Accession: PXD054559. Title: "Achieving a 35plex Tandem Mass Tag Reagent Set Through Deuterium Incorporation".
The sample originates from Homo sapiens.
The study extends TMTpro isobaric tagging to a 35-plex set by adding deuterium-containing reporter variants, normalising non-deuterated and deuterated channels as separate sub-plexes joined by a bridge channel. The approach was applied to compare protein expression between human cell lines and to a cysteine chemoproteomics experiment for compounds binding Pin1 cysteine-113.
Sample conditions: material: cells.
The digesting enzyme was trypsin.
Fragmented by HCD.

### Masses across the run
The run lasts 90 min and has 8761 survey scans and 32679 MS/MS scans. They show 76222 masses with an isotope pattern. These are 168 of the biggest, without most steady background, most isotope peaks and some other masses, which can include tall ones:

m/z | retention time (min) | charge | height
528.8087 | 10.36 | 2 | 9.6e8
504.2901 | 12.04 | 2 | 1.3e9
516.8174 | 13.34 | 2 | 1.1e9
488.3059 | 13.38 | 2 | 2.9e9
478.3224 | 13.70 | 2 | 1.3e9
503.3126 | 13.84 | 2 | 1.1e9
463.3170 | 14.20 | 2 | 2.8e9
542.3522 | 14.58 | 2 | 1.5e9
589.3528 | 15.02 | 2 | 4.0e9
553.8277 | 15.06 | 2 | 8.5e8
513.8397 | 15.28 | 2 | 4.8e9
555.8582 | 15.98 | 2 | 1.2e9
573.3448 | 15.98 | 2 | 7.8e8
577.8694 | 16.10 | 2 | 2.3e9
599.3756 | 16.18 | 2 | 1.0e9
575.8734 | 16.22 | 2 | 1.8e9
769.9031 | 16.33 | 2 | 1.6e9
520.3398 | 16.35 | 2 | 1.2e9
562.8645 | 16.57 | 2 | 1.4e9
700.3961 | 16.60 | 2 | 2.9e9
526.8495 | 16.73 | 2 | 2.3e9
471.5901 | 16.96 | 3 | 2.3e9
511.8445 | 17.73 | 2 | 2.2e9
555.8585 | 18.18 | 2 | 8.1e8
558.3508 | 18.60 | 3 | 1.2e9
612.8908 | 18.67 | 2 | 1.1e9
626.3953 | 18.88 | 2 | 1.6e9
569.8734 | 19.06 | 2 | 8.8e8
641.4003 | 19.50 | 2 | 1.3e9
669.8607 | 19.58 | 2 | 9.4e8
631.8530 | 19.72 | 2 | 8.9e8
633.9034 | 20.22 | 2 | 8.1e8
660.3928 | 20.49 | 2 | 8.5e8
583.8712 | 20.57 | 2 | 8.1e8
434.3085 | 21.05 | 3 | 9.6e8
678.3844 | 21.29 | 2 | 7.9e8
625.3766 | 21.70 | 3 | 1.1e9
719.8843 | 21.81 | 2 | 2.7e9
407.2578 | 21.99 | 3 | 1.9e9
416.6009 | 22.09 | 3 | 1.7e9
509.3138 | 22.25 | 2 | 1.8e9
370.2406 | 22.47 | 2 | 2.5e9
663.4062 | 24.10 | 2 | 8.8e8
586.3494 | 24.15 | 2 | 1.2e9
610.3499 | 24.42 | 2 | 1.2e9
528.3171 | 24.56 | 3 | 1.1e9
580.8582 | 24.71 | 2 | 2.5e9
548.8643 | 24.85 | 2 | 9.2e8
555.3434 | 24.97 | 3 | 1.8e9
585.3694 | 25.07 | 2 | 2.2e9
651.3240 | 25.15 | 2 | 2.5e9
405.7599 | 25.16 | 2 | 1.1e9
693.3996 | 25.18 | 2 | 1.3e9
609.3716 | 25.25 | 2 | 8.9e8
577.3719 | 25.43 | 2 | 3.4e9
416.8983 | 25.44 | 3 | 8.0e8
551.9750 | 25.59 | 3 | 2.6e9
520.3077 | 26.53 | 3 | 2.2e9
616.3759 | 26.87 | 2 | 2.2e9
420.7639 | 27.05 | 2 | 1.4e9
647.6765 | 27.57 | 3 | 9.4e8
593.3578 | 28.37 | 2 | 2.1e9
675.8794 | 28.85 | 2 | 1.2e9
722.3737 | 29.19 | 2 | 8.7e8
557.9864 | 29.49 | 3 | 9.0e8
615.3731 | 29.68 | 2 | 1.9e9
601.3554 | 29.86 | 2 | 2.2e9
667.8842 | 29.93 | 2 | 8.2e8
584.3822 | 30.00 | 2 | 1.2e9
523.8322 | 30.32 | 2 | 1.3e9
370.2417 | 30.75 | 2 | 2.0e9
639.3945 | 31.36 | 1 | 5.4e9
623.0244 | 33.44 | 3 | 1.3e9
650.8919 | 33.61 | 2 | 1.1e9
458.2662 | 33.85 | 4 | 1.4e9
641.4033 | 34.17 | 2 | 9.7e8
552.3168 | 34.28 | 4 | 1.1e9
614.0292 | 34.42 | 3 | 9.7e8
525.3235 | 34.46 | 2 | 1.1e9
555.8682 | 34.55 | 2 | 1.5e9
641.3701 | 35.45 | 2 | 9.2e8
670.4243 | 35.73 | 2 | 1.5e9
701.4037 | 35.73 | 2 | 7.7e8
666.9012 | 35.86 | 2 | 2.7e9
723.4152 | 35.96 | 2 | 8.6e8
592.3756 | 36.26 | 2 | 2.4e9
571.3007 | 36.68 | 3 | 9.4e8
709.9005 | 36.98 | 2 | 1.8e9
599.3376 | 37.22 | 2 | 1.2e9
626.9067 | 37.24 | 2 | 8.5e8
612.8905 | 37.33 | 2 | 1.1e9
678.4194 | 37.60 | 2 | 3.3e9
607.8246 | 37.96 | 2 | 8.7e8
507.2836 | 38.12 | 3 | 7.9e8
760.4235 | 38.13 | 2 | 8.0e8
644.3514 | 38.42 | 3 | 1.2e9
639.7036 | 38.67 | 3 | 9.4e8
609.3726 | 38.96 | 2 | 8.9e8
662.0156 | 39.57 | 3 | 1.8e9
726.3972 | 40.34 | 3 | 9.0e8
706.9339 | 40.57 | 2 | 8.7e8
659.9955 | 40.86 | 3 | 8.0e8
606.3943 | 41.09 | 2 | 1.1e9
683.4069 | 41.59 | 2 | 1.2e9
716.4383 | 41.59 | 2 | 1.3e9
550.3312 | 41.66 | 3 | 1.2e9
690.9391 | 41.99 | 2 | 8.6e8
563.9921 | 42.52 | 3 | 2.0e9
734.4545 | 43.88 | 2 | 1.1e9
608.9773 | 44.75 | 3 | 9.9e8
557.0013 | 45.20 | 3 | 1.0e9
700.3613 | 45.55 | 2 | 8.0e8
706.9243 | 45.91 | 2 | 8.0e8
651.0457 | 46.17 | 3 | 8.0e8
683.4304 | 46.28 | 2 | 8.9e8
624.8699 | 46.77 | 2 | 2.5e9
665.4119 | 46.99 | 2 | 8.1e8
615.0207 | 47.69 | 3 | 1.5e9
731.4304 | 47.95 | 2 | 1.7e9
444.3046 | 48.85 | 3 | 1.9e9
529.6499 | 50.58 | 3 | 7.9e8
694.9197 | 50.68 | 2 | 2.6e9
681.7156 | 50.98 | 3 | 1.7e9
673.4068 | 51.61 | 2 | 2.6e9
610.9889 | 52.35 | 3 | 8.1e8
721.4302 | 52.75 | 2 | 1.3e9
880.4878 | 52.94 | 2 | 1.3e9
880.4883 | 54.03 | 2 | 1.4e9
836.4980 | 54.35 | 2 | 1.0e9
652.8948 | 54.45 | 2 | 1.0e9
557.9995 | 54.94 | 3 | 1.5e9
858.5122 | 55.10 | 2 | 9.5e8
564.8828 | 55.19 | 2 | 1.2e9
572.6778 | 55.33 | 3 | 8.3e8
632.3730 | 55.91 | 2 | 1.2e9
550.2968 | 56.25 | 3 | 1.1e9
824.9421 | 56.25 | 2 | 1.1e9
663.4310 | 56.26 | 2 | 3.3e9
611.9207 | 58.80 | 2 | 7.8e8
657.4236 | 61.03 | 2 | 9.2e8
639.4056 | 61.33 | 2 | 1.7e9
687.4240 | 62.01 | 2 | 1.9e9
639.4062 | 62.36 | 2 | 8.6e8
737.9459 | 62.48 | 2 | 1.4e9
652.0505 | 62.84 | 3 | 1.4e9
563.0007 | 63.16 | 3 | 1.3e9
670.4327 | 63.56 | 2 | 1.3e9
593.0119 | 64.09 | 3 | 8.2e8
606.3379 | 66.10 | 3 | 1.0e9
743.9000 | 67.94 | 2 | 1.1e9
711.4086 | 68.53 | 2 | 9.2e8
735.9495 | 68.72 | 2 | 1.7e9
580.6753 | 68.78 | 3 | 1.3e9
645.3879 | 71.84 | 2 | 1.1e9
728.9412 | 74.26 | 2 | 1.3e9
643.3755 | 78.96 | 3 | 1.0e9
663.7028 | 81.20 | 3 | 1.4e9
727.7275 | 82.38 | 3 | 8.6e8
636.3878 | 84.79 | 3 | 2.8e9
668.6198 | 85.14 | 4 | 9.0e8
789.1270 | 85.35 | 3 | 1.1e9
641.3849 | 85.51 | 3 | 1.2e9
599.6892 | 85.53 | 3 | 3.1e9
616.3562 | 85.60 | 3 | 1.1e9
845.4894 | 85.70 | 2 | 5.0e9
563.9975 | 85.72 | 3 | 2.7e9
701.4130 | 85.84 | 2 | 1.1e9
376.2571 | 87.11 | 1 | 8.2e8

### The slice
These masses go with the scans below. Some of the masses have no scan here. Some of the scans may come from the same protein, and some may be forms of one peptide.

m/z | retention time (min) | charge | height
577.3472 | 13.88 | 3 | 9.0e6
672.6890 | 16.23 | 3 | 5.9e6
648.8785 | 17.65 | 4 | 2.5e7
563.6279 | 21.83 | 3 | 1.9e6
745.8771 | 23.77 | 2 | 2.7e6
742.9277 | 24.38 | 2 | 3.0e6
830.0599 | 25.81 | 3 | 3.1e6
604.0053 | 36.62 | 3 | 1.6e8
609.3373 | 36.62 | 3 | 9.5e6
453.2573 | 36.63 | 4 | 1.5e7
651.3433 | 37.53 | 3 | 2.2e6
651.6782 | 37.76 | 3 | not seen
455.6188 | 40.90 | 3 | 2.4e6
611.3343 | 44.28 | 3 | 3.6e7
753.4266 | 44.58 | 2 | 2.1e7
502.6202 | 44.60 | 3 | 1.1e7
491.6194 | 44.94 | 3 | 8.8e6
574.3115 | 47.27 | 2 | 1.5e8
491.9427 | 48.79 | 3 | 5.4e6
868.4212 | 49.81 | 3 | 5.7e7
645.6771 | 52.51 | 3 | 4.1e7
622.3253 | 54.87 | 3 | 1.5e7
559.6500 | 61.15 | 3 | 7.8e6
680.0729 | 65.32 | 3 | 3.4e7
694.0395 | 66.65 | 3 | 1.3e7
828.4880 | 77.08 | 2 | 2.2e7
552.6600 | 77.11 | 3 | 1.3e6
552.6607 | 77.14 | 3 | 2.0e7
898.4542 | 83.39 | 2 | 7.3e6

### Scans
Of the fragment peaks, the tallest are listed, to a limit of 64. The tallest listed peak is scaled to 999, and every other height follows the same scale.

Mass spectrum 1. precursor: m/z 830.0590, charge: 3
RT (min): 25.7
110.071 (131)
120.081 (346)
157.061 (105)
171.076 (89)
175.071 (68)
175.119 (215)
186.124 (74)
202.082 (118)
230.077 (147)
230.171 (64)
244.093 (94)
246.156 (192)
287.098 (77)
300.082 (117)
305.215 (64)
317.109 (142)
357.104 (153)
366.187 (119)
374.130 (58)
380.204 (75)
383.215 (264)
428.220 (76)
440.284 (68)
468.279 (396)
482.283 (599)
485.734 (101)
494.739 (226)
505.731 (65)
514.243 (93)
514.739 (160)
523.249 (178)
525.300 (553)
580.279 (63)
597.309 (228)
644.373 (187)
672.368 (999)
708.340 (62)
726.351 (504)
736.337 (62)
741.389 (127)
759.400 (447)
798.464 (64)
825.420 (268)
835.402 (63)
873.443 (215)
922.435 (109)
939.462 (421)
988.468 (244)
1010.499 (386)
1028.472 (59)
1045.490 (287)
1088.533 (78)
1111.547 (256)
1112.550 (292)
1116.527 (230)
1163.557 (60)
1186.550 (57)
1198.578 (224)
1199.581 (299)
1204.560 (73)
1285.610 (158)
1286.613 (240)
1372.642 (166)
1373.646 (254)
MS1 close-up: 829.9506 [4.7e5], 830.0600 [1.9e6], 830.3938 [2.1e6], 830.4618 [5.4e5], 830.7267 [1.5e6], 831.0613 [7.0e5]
Top candidate: (tmtpro)-YGFSNDGASSSTANVEDVHAR, 0.99
Ions assigned:
672.368: b3
482.283: y4
525.300: b2
726.351: y6
759.400: b4
939.462: y8
468.279: b1
1010.499: y9
120.081: F immonium
1199.581: y11 isotope
1112.550: y10 isotope
1045.490: b7
825.420: y7
383.215: y3
1111.547: y10
1373.646: y13 isotope
988.468: b6
1286.613: y12 isotope
1116.527: b8
597.309: y5
1198.578: y11
175.119: y1
873.443: b5
246.156: y2
644.373: a3
1372.642: y13
1285.610: y12
230.077: internal ND
317.109: internal SND
110.071: H immonium
741.389: b4-H2O
366.187: y3-NH3
202.082: internal SN
922.435: y8-NH3
157.061: internal SS-H2O
244.093: internal DGA
1088.533: a8
287.098: internal NDG
175.071: internal SS
440.284: a1
305.215: intact tag
580.279: y5-NH3
708.340: y6-H2O
1028.472: b7-NH3
374.130: internal SNDG

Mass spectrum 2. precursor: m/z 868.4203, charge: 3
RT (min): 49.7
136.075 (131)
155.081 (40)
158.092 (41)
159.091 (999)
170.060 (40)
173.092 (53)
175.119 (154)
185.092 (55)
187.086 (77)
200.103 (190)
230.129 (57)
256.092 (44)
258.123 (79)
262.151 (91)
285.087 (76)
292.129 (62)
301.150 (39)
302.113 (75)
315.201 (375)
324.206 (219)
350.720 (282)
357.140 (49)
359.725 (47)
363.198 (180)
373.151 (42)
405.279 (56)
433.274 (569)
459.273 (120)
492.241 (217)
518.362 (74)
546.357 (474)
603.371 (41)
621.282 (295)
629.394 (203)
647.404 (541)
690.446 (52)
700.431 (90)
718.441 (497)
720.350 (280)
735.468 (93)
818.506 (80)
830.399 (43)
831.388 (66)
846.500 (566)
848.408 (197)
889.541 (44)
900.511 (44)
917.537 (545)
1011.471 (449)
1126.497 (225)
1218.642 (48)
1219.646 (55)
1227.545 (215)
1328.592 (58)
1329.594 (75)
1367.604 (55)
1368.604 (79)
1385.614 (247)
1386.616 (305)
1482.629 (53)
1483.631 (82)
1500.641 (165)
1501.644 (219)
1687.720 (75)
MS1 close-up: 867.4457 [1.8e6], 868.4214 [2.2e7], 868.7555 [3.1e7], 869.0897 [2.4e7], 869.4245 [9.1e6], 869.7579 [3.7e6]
Top candidate: (tmtpro)-QITAQAWDGTTDYQVEETSR, 0.99
Ions assigned:
159.091: W immonium
433.274: b1
846.500: b5
917.537: b6
647.404: b3
718.441: b4
546.357: b2
1011.471: y8
1386.616: y12 isotope
621.282: y5
720.350: y6
1385.614: y12
1126.497: y9
1501.644: y13 isotope
492.241: y4
1227.545: y10
629.394: b3-H2O
848.408: y7
200.103: internal AQ
363.198: y3
1500.641: y13
175.119: y1
136.075: Y immonium
262.151: y2
700.431: b4-H2O
1483.631: y13-H2O isotope
818.506: a5
258.123: internal AW
1368.604: y12-H2O isotope
1329.594: y11 isotope
302.113: internal WD
518.362: a2
831.388: y7-NH3
292.129: internal YQ
1328.592: y11
230.129: internal AW-CO
405.279: a1
1367.604: y12-H2O
1219.646: b8 isotope
1482.629: y13-H2O
173.092: internal TA
690.446: a4
1218.642: b8
889.541: a6
900.511: b6-NH3
830.399: y7-H2O
373.151: internal AWD
158.092: y1-NH3
155.081: internal TA-H2O
301.150: internal TAQ

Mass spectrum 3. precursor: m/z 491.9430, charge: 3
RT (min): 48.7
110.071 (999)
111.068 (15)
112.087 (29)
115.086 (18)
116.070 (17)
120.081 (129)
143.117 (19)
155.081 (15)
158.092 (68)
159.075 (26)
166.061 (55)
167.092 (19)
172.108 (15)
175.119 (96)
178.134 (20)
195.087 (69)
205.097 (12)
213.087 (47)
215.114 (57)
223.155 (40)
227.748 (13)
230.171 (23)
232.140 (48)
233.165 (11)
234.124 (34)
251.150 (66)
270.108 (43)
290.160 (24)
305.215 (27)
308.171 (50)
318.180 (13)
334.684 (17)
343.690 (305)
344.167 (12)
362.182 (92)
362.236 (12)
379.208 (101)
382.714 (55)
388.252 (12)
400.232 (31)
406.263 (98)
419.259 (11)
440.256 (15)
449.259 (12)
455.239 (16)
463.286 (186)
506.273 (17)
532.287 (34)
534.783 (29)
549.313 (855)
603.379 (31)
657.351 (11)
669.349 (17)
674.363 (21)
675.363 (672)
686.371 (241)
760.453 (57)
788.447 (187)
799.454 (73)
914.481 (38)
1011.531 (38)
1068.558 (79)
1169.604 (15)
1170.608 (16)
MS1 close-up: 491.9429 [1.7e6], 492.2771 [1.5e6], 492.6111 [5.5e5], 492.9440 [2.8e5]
Top candidate: (tmtpro)-TGPN(deam)LHGLFGR, 0.99
Ions assigned:
110.071: H immonium
549.313: y5
675.363: b4
343.690: y6(2+)
686.371: y6
788.447: b5
463.286: b2
120.081: F immonium
379.208: y3
406.263: b1
175.119: y1
362.182: y3-NH3
1068.558: y10
799.454: y7
195.087: internal HG
158.092: y1-NH3
251.150: internal LH
215.114: y2-NH3
760.453: a5
308.171: internal LHG
232.140: y2
213.087: internal PN(deam)
270.108: internal GPN(deam)
223.155: internal LH-CO
1011.531: y9
914.481: y8
532.287: y5-NH3
400.232: y7(2+)
534.783: y10(2+)
112.087: R-NH3 immonium
305.215: intact tag
167.092: internal HG-CO
669.349: y6-NH3
506.273: y9(2+)
455.239: internal HGLF
155.081: internal GP
318.180: internal GLF
205.097: internal FG
657.351: b4-H2O

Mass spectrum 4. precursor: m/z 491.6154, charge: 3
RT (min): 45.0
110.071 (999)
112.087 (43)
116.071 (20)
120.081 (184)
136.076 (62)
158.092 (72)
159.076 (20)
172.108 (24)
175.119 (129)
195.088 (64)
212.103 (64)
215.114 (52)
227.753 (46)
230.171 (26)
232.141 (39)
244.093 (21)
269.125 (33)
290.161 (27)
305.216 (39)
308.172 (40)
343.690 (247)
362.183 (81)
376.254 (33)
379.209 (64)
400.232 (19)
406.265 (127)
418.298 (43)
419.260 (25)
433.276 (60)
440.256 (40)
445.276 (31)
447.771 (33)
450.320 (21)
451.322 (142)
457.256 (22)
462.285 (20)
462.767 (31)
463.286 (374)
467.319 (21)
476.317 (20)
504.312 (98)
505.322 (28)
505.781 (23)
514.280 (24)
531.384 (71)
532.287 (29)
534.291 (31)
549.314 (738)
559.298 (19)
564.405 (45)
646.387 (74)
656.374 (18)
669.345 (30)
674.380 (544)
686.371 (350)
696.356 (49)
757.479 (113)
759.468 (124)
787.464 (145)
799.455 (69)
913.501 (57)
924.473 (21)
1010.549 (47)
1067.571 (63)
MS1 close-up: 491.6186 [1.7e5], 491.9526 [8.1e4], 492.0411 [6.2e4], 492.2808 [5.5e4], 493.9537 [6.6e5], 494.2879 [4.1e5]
Against scan 3, the neutral mass is about 0.98 Da lighter. The peaks in common include scan 3's y1, y2, y3, y5, y6, y6(2+), y7 and y7(2+). Shifted by that mass, divided by the ion's charge: that scan's b4 to 674.380, b5 to 787.464, y8 to 913.501, y9 to 1010.549, y9(2+) to 505.781.
Top candidate: (tmtpro)-TGPNLHGLFGR, 0.99
Ions assigned:
110.071: H immonium
549.314: y5
674.380: b4
463.286: b2
686.371: y6
343.690: y6(2+)
120.081: F immonium
787.464: b5
175.119: y1
406.265: b1
759.468: a5
362.183: y3-NH3
646.387: a4
158.092: y1-NH3
799.455: y7
212.103: internal PN
379.209: y3
195.088: internal HG
1067.571: y10
913.501: y8
215.114: y2-NH3
1010.549: y9
112.087: R-NH3 immonium
308.172: internal LHG
232.141: y2
305.216: intact tag
269.125: internal GPN
534.291: y10(2+)
445.276: b2-H2O
462.767: b6(2+)
669.345: y6-NH3
532.287: y5-NH3
505.781: y9(2+)
457.256: y8(2+)
400.232: y7(2+)
656.374: b4-H2O

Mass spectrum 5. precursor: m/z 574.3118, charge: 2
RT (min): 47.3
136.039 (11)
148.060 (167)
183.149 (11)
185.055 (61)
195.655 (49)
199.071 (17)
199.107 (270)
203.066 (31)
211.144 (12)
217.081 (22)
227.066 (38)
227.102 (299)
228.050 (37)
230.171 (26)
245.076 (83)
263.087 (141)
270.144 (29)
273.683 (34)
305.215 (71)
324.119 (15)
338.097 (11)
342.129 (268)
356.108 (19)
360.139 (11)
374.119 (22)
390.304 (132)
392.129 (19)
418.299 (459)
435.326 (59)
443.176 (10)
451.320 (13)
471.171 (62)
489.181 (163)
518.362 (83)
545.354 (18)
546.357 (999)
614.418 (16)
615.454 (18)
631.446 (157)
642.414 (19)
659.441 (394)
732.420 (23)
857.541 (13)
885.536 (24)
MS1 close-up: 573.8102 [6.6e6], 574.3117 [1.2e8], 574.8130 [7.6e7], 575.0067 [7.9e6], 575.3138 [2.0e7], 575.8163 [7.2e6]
Top candidate: (tmtpro)-IQLPEDE, 0.99
Ions assigned:
546.357: b2
418.299: b1
659.441: b3
227.102: internal PE
199.107: internal PE-CO
342.129: internal PED
148.060: y1
489.181: y4
631.446: a3
263.087: y2
390.304: a1
245.076: y2-H2O
518.362: a2
305.215: intact tag
471.171: y4-H2O
885.536: b5
374.119: y3-H2O
392.129: y3
642.414: b3-NH3
324.119: internal PED-H2O
857.541: a5
211.144: internal LP
183.149: internal LP-CO

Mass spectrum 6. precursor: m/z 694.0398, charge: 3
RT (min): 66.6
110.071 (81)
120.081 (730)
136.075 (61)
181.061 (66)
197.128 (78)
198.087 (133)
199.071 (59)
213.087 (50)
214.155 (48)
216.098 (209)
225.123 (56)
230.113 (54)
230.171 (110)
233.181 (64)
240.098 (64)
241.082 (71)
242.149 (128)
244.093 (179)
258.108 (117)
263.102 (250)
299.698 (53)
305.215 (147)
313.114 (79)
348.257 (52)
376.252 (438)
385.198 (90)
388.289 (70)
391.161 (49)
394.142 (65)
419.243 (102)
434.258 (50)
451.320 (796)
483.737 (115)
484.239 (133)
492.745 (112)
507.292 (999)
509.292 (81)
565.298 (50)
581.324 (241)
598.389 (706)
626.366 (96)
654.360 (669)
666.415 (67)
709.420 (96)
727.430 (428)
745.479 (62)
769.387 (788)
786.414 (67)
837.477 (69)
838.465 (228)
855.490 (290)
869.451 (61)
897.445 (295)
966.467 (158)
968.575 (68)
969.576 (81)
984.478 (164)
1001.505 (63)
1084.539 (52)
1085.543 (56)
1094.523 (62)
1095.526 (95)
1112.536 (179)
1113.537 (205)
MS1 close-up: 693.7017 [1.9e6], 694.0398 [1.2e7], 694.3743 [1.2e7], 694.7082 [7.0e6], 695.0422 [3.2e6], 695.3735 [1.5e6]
Top candidate: unidentified

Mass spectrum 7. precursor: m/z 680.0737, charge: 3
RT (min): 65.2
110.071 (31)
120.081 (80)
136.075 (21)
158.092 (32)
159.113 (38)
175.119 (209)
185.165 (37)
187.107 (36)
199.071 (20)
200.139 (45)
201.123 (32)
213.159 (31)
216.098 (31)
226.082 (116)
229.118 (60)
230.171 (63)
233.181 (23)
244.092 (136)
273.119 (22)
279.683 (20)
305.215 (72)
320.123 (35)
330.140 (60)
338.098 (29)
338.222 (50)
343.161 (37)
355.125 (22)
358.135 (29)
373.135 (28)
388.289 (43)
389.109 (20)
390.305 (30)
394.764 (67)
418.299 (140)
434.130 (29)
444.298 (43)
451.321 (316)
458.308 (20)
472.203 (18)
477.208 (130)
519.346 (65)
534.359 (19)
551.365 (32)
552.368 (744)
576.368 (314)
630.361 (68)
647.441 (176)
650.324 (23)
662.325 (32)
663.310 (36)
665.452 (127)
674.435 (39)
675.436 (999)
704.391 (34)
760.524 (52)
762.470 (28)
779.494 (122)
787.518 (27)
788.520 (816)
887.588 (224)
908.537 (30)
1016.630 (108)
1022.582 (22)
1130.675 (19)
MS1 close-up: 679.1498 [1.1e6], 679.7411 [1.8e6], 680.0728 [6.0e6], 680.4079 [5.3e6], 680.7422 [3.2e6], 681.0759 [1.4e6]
Top candidate: (tmtpro)-LTGVIVENENITK(tmtpro), 0.99
Ions assigned:
675.436: b4
788.520: b5
552.368: y2
451.321: y1
576.368: b3
887.588: b6
647.441: y3-H2O
418.299: b1
244.092: internal EN
665.452: y3
779.494: y4
226.082: internal EN-H2O
1016.630: b7
305.215: intact tag
519.346: b2
229.118: internal VE
760.524: a5
185.165: internal VI-CO
343.161: internal VEN
201.123: internal VE-CO
213.159: internal VI
216.098: internal EN-CO
390.305: a1
908.537: y5
358.135: internal NEN
373.135: internal ENE
762.470: y4-NH3
1022.582: y6
355.125: internal ENE-H2O
1130.675: b8
534.359: y2-H2O
472.203: internal VENE

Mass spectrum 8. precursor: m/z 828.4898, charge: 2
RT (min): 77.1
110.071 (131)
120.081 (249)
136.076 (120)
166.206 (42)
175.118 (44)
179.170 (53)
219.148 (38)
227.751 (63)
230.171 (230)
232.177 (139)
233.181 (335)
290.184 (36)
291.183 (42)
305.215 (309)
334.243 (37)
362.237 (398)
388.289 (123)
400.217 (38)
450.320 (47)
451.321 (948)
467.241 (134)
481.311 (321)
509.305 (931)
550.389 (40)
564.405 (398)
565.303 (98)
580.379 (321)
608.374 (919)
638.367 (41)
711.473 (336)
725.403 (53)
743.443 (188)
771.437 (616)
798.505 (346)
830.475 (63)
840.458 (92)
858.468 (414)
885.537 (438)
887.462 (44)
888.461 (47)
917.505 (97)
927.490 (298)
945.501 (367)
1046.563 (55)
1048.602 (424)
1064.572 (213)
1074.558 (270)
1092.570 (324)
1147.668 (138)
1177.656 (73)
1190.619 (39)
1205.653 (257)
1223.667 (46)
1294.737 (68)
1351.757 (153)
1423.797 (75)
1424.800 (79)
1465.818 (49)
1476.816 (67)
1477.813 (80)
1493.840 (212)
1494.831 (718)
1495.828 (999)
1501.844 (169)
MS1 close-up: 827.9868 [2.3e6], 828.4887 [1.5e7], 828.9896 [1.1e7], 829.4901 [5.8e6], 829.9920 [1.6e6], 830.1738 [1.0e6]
Top candidate: (tmtpro)-GFVYSSFLK(tmtpro), 0.99
Ions assigned:
451.321: y1
509.305: b2
608.374: b3
771.437: b4
885.537: y5
1048.602: y6
858.468: b5
362.237: b1
564.405: y2
945.501: b6
798.505: y4
711.473: y3
1092.570: b7
481.311: a2
580.379: a3
305.215: intact tag
927.490: b6-H2O
1074.558: b7-H2O
1205.653: b8
120.081: F immonium
1064.572: a7
743.443: a4
1147.668: y7
136.076: Y immonium
917.505: a6
840.458: b5-H2O
1177.656: a8
1294.737: y8
830.475: a5
334.243: a1

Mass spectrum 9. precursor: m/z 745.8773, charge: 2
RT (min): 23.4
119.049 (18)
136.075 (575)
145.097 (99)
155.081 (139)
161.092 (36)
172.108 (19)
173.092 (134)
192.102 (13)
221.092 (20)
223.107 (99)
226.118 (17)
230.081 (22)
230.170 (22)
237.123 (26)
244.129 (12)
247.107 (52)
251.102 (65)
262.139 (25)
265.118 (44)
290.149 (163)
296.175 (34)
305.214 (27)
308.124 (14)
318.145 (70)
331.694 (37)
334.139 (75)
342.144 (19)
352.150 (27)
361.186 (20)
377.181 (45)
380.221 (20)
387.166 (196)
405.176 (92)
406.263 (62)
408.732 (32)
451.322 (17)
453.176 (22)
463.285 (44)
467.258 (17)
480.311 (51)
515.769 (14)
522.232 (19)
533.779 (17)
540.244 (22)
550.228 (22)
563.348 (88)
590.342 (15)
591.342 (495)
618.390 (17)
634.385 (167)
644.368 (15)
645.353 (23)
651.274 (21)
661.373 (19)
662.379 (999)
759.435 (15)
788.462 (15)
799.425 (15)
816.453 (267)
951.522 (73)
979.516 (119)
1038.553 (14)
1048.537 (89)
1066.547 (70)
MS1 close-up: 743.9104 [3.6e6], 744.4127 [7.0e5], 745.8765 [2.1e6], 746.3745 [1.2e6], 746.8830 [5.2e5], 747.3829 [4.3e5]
Top candidate: (tmtpro)-TGQAPGYSYTAA, 0.99
Ions assigned:
662.379: b4
136.075: Y immonium
591.342: b3
816.453: b6
634.385: a4
155.081: internal PG
173.092: internal TA
979.516: b7
145.097: internal TA-CO
223.107: internal YS-CO
405.176: internal PGYS
1048.537: b8-H2O
563.348: a3
334.139: internal SYT-H2O
951.522: a7
318.145: internal PGY
1066.547: b8
251.102: internal YS
406.263: b1
247.107: internal YT-H2O
463.285: b2
265.118: internal YT
161.092: y2
352.150: internal SYT
305.214: intact tag
237.123: internal YT-CO
262.139: y3
645.353: b4-NH3
221.092: internal GY
226.118: internal APG
788.462: a6
799.425: b6-NH3
644.368: b4-H2O
759.435: b5
1038.553: a8
308.124: internal GYS
244.129: y3-H2O

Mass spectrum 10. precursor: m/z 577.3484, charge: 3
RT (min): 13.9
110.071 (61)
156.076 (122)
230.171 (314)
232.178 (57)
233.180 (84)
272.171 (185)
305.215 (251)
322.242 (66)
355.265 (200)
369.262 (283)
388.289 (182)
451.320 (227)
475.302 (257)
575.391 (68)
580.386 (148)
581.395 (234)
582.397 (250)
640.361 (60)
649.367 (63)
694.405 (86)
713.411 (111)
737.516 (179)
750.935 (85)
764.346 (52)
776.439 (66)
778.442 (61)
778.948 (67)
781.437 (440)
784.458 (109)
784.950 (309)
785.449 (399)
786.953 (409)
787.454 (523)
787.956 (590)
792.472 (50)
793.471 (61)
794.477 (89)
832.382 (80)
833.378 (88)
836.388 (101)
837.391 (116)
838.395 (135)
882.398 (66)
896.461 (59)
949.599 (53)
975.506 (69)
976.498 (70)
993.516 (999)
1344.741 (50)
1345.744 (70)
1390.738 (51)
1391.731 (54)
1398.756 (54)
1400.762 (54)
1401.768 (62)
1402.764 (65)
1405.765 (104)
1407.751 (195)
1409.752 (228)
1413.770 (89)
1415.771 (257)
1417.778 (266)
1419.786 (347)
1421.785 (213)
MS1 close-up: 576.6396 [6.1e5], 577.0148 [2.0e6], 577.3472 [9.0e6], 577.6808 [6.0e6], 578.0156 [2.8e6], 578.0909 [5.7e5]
Top candidate: (tmtpro)-K(tmtpro)PDSNEK(tmtpro), 0.99
Ions assigned:
993.516: y6
781.437: y4
369.262: b1(2+)
475.302: b3(2+)
305.215: intact tag
451.320: y1
737.516: b1
694.405: y3
976.498: y6-NH3
975.506: y6-H2O
640.361: b6(2+)
896.461: y5
949.599: b3

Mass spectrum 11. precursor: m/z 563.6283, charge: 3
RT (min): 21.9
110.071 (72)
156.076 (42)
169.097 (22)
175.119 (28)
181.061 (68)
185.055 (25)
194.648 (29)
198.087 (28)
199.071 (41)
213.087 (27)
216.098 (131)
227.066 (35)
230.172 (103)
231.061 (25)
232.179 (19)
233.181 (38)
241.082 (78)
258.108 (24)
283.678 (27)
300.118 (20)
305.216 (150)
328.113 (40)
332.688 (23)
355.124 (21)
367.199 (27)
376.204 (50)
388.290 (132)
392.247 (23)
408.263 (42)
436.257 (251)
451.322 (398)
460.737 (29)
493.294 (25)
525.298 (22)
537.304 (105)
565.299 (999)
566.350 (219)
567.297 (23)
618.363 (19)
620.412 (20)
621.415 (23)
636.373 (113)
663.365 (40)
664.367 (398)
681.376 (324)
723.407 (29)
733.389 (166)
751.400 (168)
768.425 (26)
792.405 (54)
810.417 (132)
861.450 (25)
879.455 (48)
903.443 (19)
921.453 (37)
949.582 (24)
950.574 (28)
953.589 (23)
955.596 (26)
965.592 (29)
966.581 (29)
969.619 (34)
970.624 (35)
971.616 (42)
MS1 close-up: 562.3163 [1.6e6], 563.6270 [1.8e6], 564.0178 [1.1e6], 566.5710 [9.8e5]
Top candidate: (tmtpro)-MEVSQEDDK(tmtpro), 0.99
Ions assigned:
565.299: b2
451.322: y1
664.367: b3
681.376: y3
436.257: b1
566.350: y2
751.400: b4
733.389: b4-H2O
305.216: intact tag
810.417: y4
216.098: internal SQ
636.373: a3
537.304: a2
792.405: y4-H2O
879.455: b5
408.263: a1
663.365: y3-H2O
921.453: y5-NH3
723.407: a4
460.737: y5-H2O(2+)
198.087: internal SQ-H2O
283.678: y2(2+)
231.061: internal DD
861.450: b5-H2O
258.108: internal QE

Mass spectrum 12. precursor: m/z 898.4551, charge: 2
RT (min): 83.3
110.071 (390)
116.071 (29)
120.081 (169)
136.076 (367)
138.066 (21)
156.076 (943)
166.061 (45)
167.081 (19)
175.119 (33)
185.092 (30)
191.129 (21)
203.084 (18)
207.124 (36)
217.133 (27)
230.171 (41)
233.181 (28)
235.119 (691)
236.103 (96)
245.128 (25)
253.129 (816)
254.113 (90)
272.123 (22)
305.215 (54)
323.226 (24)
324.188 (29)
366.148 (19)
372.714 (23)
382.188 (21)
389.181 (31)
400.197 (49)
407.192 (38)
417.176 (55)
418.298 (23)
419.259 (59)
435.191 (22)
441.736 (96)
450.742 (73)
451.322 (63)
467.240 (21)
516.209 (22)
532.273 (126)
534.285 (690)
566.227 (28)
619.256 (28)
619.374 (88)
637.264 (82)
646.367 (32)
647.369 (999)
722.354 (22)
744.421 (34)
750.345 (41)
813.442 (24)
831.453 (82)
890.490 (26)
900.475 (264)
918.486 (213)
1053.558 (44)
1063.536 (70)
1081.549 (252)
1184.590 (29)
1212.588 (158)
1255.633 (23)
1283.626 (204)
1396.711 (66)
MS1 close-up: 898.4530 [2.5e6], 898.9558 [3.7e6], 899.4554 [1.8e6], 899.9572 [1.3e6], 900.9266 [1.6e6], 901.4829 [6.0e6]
Top candidate: (tmtpro)-NDIPSSYMALFPH, 0.99
Ions assigned:
647.369: b3
156.076: y1
253.129: y2
235.119: y2-H2O
534.285: b2
110.071: H immonium
136.076: Y immonium
900.475: b6-H2O
1081.549: b7
918.486: b6
1283.626: b9
120.081: F immonium
1212.588: b8
254.113: internal PSS-H2O
619.374: a3
637.264: internal PSSYMA
831.453: b5
1063.536: b7-H2O
1396.711: b10
419.259: b1
305.215: intact tag
400.197: y3
1053.558: a7
744.421: b4
185.092: internal PS
1184.590: a8
566.227: internal PSSYM
217.133: internal FP-CO
890.490: a6
245.128: internal FP
813.442: b5-H2O
1255.633: a9
272.123: internal PSS
435.191: internal PSSY
382.188: y3-H2O
138.066: y1-H2O
167.081: internal PS-H2O
366.148: internal YMA
203.084: internal MA

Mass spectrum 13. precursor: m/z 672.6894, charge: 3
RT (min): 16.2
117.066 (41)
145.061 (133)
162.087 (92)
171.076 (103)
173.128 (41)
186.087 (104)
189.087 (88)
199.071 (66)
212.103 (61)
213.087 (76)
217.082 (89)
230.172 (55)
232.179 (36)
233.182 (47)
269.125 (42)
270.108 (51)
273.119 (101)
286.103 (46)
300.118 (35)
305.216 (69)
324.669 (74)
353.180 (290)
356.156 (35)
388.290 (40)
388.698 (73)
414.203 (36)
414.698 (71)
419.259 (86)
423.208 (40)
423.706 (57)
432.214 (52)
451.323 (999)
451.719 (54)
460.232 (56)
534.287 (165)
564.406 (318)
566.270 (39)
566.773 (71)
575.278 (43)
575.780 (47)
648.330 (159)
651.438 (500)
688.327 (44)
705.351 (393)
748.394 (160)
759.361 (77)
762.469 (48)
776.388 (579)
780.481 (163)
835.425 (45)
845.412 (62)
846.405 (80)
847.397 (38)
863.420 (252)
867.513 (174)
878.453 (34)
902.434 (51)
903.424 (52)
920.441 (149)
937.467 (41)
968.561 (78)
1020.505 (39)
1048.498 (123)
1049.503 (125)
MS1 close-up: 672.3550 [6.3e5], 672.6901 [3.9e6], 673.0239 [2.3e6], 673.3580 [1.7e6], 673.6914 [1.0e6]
Top candidate: (tmtpro)-NDNGASGQTSESIK(tmtpro), 0.99
Ions assigned:
451.323: y1
776.388: b5
651.438: y3
705.351: b4
564.406: y2
863.420: b6
867.513: y5
534.287: b2
780.481: y4
748.394: a5
648.330: b3
920.441: b7
145.061: internal SG
1049.503: b8 isotope
1048.498: b8
186.087: internal GQ
171.076: internal TS-H2O
273.119: internal SGQ
217.082: internal SE
189.087: internal TS
419.259: b1
968.561: y6
759.361: b5-NH3
305.216: intact tag
199.071: internal SE-H2O
845.412: b6-H2O
903.424: b7-NH3
902.434: b7-H2O
762.469: y4-H2O
835.425: a6
688.327: b4-NH3
117.066: internal SG-CO
1020.505: a8

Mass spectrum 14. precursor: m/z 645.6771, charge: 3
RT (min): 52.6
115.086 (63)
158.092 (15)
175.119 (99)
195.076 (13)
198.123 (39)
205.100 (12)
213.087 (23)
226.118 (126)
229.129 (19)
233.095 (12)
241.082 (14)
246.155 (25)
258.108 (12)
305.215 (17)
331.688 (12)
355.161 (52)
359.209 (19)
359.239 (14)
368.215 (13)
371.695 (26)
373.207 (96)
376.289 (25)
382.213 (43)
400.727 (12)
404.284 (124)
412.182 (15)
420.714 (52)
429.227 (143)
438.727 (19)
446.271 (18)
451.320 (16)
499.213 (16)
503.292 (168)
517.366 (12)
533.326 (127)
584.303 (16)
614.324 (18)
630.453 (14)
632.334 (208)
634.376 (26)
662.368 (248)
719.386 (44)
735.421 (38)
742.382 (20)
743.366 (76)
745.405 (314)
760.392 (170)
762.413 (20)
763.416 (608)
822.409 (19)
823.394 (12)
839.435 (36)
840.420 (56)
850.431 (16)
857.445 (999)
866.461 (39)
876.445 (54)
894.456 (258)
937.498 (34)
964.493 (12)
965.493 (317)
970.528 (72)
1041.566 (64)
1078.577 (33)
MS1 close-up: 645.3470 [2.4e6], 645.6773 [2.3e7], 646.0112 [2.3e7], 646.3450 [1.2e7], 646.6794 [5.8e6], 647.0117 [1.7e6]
Top candidate: (tmtpro)-VEETMALPQEGSLAR, 0.99
Ions assigned:
857.445: y8
763.416: b4
965.493: b6
745.405: b4-H2O
894.456: b5
662.368: b3
632.334: y6
760.392: y7
503.292: y5
429.227: y8(2+)
533.326: b2
226.118: internal PQ
404.284: b1
175.119: y1
743.366: y7-NH3
970.528: y9
1041.566: y10
840.420: y8-NH3
876.445: b5-H2O
420.714: y8-NH3(2+)
355.161: internal PQE
866.461: a5
198.123: internal PQ-CO
735.421: a4
839.435: y8-H2O
937.498: a6
1078.577: b7
634.376: a3
371.695: y7-H2O(2+)
246.155: y2
376.289: a1
742.382: y7-H2O
229.129: y2-NH3
614.324: y6-H2O
446.271: y4
305.215: intact tag
499.213: internal PQEGS
158.092: y1-NH3
412.182: internal PQEG
359.239: y3
258.108: internal QE
205.100: internal TM-CO
233.095: internal TM

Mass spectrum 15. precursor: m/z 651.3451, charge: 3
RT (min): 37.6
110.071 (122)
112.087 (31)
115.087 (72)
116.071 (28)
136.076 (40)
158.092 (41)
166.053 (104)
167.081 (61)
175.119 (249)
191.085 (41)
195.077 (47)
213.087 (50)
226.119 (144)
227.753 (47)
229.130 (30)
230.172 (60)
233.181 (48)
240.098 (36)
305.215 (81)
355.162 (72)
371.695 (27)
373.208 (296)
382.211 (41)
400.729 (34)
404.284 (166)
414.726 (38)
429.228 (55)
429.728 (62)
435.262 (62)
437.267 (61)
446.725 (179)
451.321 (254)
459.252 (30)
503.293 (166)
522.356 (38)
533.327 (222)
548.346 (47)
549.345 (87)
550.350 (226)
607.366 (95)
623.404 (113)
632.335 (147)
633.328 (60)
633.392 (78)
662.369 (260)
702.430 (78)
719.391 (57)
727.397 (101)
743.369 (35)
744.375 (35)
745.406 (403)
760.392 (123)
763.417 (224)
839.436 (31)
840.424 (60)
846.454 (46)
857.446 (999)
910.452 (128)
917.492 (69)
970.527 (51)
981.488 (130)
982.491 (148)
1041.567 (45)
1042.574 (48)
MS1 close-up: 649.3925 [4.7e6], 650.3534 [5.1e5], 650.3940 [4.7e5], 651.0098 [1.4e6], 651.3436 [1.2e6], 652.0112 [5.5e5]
Top candidate: (tmtpro)-VEETM(ox)ALPQEGSLAR via the M+1 peak, 0.99
Ions assigned:
857.446: y8
745.406: b4-H2O
662.369: b3
175.119: y1
763.417: b4
533.327: b2
404.284: b1
503.293: y5
982.491: b6 isotope
632.335: y6
226.119: internal PQ
981.488: b6
910.452: b5
760.392: y7
305.215: intact tag
355.162: internal PQE
917.492: b6-CH4SO
429.728: y8(2+) isotope
840.424: y8-NH3
429.228: y8(2+)
970.527: y9
1042.574: y10 isotope
846.454: b5-CH4SO
1041.567: y10
158.092: y1-NH3
744.375: y7-NH3 isotope
743.369: y7-NH3
839.436: y8-H2O
112.087: R-NH3 immonium
229.130: y2-NH3
371.695: y7-H2O(2+)

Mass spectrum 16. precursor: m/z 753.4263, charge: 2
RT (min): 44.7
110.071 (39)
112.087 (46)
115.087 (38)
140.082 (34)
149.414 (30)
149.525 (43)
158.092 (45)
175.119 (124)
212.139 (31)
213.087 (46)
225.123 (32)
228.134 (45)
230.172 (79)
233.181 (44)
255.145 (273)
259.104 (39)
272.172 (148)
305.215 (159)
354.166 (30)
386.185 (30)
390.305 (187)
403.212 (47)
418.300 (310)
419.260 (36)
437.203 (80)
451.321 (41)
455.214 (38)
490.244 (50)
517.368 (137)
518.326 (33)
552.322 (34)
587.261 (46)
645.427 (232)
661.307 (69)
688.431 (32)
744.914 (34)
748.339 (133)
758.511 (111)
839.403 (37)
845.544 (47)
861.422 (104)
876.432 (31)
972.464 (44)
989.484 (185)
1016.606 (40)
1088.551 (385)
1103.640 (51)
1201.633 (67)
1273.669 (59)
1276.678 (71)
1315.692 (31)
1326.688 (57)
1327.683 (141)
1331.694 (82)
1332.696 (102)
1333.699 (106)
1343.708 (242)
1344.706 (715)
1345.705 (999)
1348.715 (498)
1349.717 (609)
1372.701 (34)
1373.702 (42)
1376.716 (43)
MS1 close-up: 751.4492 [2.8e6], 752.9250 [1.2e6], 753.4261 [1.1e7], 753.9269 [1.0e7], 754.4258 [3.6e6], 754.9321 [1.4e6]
Top candidate: (tmtpro)-IVQISGNSMPR, 0.99
Ions assigned:
1088.551: y10
418.300: b1
255.145: y2-NH3
645.427: b3
390.305: a1
989.484: y9
305.215: intact tag
272.172: y2
517.368: b2
748.339: y7
175.119: y1
758.511: b4
861.422: y8
661.307: y6
1103.640: b8
490.244: y4
403.212: y3
845.544: b5
587.261: y5-NH3
112.087: R-NH3 immonium
158.092: y1-NH3
972.464: y9-NH3
1016.606: b7
259.104: internal SGN
744.914: p-NH3(2+)
386.185: y3-NH3

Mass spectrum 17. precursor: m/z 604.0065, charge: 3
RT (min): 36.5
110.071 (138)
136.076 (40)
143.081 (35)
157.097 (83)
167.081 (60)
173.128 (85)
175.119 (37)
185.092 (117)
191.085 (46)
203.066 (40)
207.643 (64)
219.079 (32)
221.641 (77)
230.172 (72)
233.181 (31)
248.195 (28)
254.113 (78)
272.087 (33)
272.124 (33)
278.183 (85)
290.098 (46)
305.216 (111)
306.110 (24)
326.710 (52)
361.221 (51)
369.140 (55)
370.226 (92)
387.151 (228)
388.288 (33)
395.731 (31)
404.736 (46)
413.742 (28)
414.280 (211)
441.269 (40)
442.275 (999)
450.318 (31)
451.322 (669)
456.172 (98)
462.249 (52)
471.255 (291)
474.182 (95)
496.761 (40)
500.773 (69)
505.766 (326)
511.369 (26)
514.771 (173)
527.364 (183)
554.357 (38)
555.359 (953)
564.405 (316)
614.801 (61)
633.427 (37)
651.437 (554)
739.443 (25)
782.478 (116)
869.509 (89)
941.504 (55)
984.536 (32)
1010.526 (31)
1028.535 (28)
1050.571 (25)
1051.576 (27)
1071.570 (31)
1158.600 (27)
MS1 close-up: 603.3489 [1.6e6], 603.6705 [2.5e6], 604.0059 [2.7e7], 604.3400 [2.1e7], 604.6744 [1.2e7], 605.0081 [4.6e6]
Top candidate: (tmtpro)-HLPSSDSMSLK(tmtpro), 0.99
Ions assigned:
442.275: b1
555.359: b2
451.322: y1
651.437: y3
505.766: b7-H2O(2+)
564.405: y2
471.255: b6(2+)
387.151: internal PSSD
414.280: a1
527.364: a2
514.771: b7(2+)
110.071: H immonium
185.092: internal PS
782.478: y4
305.216: intact tag
474.182: internal PSSDS
370.226: b4(2+)
869.509: y5
278.183: b2(2+)
157.097: internal PS-CO
254.113: internal PSS-H2O
221.641: b1(2+)
614.801: b9-H2O(2+)
167.081: internal PS-H2O
941.504: b6
462.249: b6-H2O(2+)
326.710: b3(2+)
361.221: b4-H2O(2+)
404.736: b5-H2O(2+)
191.085: internal SM-CO
290.098: internal SSD
203.066: internal SD
633.427: y3-H2O
272.087: internal SSD-H2O
272.124: internal PSS
984.536: y6
219.079: internal SM
1071.570: y7
1010.526: b7-H2O
1028.535: b7
413.742: b5(2+)
1158.600: y8
739.443: b4
306.110: internal SMS

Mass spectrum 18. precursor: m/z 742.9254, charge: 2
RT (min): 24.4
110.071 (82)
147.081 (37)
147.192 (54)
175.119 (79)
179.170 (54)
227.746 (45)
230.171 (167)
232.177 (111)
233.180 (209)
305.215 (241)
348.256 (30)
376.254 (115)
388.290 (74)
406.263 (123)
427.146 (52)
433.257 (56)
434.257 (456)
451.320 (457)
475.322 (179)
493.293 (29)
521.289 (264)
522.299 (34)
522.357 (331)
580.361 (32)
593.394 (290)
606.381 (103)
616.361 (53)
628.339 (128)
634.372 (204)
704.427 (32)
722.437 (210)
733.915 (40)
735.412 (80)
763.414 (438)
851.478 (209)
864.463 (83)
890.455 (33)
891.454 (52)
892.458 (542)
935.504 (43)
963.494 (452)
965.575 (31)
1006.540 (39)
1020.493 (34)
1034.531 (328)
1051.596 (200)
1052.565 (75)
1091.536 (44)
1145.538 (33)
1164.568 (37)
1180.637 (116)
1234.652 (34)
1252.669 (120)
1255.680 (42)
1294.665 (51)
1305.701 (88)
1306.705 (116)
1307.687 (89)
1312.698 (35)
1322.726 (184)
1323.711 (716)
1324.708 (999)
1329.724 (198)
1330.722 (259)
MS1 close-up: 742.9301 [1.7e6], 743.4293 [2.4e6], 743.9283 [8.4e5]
Top candidate: (tmtpro)-ESLEEAAK(tmtpro), 0.99
Ions assigned:
892.458: b5
451.320: y1
434.257: b1
963.494: b6
763.414: b4
522.357: y2
1034.531: b7
593.394: y3
521.289: b2
305.215: intact tag
722.437: y4
851.478: y5
634.372: b3
1051.596: y7
406.263: a1
606.381: a3
864.463: a5
616.361: b3-H2O
935.504: a6
733.915: p-H2O(2+)
1006.540: a7
704.427: y4-H2O
493.293: a2

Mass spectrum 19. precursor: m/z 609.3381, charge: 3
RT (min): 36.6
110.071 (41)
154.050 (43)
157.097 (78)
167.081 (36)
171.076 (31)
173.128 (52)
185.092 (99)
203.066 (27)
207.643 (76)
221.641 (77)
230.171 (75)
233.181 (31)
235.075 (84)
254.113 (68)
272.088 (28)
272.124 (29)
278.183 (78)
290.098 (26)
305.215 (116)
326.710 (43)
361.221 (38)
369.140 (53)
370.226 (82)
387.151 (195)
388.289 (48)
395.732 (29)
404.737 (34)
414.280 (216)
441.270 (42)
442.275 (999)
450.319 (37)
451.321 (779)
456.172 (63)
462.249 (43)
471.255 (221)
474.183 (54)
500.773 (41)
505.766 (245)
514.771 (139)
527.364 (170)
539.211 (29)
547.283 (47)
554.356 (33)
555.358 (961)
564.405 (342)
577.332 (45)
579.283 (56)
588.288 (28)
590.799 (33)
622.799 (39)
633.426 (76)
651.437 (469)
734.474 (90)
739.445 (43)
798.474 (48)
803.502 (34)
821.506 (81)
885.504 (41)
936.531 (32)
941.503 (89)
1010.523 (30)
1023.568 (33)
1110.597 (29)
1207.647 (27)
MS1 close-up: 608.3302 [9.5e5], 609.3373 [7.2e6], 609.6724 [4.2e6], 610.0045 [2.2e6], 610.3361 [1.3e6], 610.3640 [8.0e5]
Relative to scan 17, this peptide measures about 15.99 Da heavier. The peaks in common include that scan's b4, b4(2+), b6, b6(2+), b7(2+), y1, y2 and y3. Moved by the same mass: scan 17's y4 to 798.474, y5 to 885.504.
Top candidate: (tmtpro)-HLPSSDSM(ox)SLK(tmtpro), 0.99
Ions assigned:
442.275: b1
555.358: b2
451.321: y1
651.437: y3
564.405: y2
505.766: b7-H2O(2+)
471.255: b6(2+)
414.280: a1
387.151: internal PSSD
527.364: a2
514.771: b7(2+)
305.215: intact tag
185.092: internal PS
734.474: y4-CH4SO
941.503: b6
235.075: internal SM(ox)
370.226: b4(2+)
821.506: y5-CH4SO
157.097: internal PS-CO
278.183: b2(2+)
221.641: b1(2+)
633.426: y3-H2O
254.113: internal PSS-H2O
579.283: b8-H2O(2+)
474.183: internal PSSDS
798.474: y4
739.445: b4
462.249: b6-H2O(2+)
326.710: b3(2+)
110.071: H immonium
885.504: y5
500.773: y6(2+)
622.799: b9-H2O(2+)
361.221: b4-H2O(2+)
167.081: internal PS-H2O
404.737: b5-H2O(2+)
1023.568: y7-CH4SO
936.531: y6-CH4SO
1010.523: b7-H2O
1110.597: y8-CH4SO
272.124: internal PSS
588.288: b8(2+)
272.088: internal SSD-H2O
1207.647: y9-CH4SO
203.066: internal SD
290.098: internal SSD

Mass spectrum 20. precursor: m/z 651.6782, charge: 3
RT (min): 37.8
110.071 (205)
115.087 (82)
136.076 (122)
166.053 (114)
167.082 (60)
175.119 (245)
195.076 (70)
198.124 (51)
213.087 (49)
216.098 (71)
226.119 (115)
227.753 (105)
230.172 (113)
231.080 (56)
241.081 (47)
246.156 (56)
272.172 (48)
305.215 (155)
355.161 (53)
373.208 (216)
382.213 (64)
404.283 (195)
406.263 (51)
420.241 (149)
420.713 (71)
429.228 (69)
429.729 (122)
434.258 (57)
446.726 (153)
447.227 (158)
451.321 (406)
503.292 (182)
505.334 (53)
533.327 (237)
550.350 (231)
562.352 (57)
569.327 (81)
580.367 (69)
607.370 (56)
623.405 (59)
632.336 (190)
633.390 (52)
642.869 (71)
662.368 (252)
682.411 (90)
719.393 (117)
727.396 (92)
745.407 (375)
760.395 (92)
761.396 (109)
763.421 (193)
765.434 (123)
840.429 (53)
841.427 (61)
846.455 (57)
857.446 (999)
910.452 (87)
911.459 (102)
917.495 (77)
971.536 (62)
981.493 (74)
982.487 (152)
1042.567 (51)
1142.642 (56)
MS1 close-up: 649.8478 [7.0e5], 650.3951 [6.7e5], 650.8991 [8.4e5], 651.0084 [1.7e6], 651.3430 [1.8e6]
Top candidate: (tmtpro)-VEETM(ox)ALPQEGSLAR via the M+2 peak, 0.99
Ions assigned:
857.446: y8
745.407: b4-H2O
662.368: b3
175.119: y1
533.327: b2
404.283: b1
763.421: b4
632.336: y6
503.292: y5
305.215: intact tag
982.487: b6 isotope
429.729: y8(2+) isotope
226.119: internal PQ
761.396: y7 isotope
911.459: b5 isotope
760.395: y7
910.452: b5
917.495: b6-CH4SO
981.493: b6
420.713: y8-NH3(2+)
429.228: y8(2+)
841.427: y8-NH3 isotope
846.455: b5-CH4SO
246.156: y2
355.161: internal PQE
840.429: y8-NH3
505.334: a2
198.124: internal PQ-CO

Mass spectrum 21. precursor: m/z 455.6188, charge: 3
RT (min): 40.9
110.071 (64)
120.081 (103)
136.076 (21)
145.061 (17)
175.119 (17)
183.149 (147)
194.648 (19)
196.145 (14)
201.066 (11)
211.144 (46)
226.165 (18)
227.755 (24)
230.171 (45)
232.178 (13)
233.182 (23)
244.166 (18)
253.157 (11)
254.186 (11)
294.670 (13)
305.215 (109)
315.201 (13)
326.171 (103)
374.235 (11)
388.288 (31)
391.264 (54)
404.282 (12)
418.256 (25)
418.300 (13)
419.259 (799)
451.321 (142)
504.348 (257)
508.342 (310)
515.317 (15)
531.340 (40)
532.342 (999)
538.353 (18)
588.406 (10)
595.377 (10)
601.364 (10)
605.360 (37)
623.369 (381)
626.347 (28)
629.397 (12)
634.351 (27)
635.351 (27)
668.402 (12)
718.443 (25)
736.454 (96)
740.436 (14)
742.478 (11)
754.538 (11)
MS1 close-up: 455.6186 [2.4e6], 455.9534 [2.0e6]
Top candidate: (tmtpro)-NLPLDGK(tmtpro), 0.99
Ions assigned:
532.342: b2
419.259: b1
623.369: y3
508.342: y2
504.348: a2
183.149: internal LP-CO
451.321: y1
305.215: intact tag
326.171: internal PLD
736.454: y4
391.264: a1
211.144: internal LP
605.360: y3-H2O
718.443: y4-H2O
226.165: y1(2+)
515.317: b2-NH3
629.397: b3
742.478: b4

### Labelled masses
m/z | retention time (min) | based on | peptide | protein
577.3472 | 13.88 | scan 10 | (tmtpro)-K(tmtpro)PDSNEK(tmtpro) | BOD1L1
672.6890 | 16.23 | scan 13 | (tmtpro)-NDNGASGQTSESIK(tmtpro) | SLTM
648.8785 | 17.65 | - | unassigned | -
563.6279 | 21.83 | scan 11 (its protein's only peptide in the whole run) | (tmtpro)-MEVSQEDDK(tmtpro) | CIT (rests on one peptide)
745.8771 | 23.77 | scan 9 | (tmtpro)-TGQAPGYSYTAA | CYCS
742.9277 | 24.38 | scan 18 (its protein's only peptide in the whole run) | (tmtpro)-ESLEEAAK(tmtpro) | TCF7L2 (rests on one peptide)
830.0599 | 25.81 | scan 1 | (tmtpro)-YGFSNDGASSSTANVEDVHAR | HTATSF1
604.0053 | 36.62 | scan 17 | (tmtpro)-HLPSSDSMSLK(tmtpro) | SRP72
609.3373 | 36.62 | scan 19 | (tmtpro)-HLPSSDSM(ox)SLK(tmtpro) | SRP72
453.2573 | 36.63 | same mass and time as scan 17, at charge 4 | (tmtpro)-HLPSSDSMSLK(tmtpro) | SRP72
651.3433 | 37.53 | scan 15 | (tmtpro)-VEETM(ox)ALPQEGSLAR via the M+1 peak | DNMBP
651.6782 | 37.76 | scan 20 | (tmtpro)-VEETM(ox)ALPQEGSLAR via the M+2 peak | DNMBP
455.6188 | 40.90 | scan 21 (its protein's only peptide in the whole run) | (tmtpro)-NLPLDGK(tmtpro) | TENT2 (rests on one peptide)
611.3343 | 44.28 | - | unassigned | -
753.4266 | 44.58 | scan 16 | (tmtpro)-IVQISGNSMPR | SLTM
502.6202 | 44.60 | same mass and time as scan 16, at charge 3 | (tmtpro)-IVQISGNSMPR | SLTM
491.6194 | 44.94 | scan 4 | (tmtpro)-TGPNLHGLFGR | CYCS
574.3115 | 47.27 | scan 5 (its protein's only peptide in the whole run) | (tmtpro)-IQLPEDE | NDUFB11 (rests on one peptide)
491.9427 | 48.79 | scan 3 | (tmtpro)-TGPN(deam)LHGLFGR | CYCS
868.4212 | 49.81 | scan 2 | (tmtpro)-QITAQAWDGTTDYQVEETSR | HTATSF1
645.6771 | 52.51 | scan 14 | (tmtpro)-VEETMALPQEGSLAR | DNMBP
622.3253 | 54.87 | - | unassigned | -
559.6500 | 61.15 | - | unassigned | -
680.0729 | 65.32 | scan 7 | (tmtpro)-LTGVIVENENITK(tmtpro) | BOD1L1
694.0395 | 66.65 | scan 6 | unassigned | -
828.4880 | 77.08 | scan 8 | (tmtpro)-GFVYSSFLK(tmtpro) | DNMBP
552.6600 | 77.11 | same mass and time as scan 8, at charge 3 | (tmtpro)-GFVYSSFLK(tmtpro) | DNMBP
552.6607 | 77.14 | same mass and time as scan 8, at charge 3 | (tmtpro)-GFVYSSFLK(tmtpro) | DNMBP
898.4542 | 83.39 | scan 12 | (tmtpro)-NDIPSSYMALFPH | CSE1L

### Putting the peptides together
- Scans 1 and 2: 2 peptides of 17S U2 SnRNP complex component HTATSF1 (HTATSF1, O43719). These scans cover residues 75-95 and 341-360 of its 755 residues.
- Scans 3, 4 and 9: 2 peptides of Cytochrome c (CYCS, P99999). These scans cover residues 29-39 and 41-52 of its 105 residues.
- Scans 7 and 10: 2 peptides of Biorientation of chromosomes in cell division protein 1-like 1 (BOD1L1, Q8NFC6). These scans cover residues 325-331 and 1390-1402 of its 3051 residues.
- Scans 8, 14, 15 and 20: 2 peptides of Dynamin-binding protein (DNMBP, Q6XZF7). These scans cover residues 305-319 and 1336-1344 of its 1577 residues.
- Scans 13 and 16: 2 peptides of SAFB-like transcription modulator (SLTM, Q9NWH9). These scans cover residues 528-541 and 1007-1017 of its 1034 residues.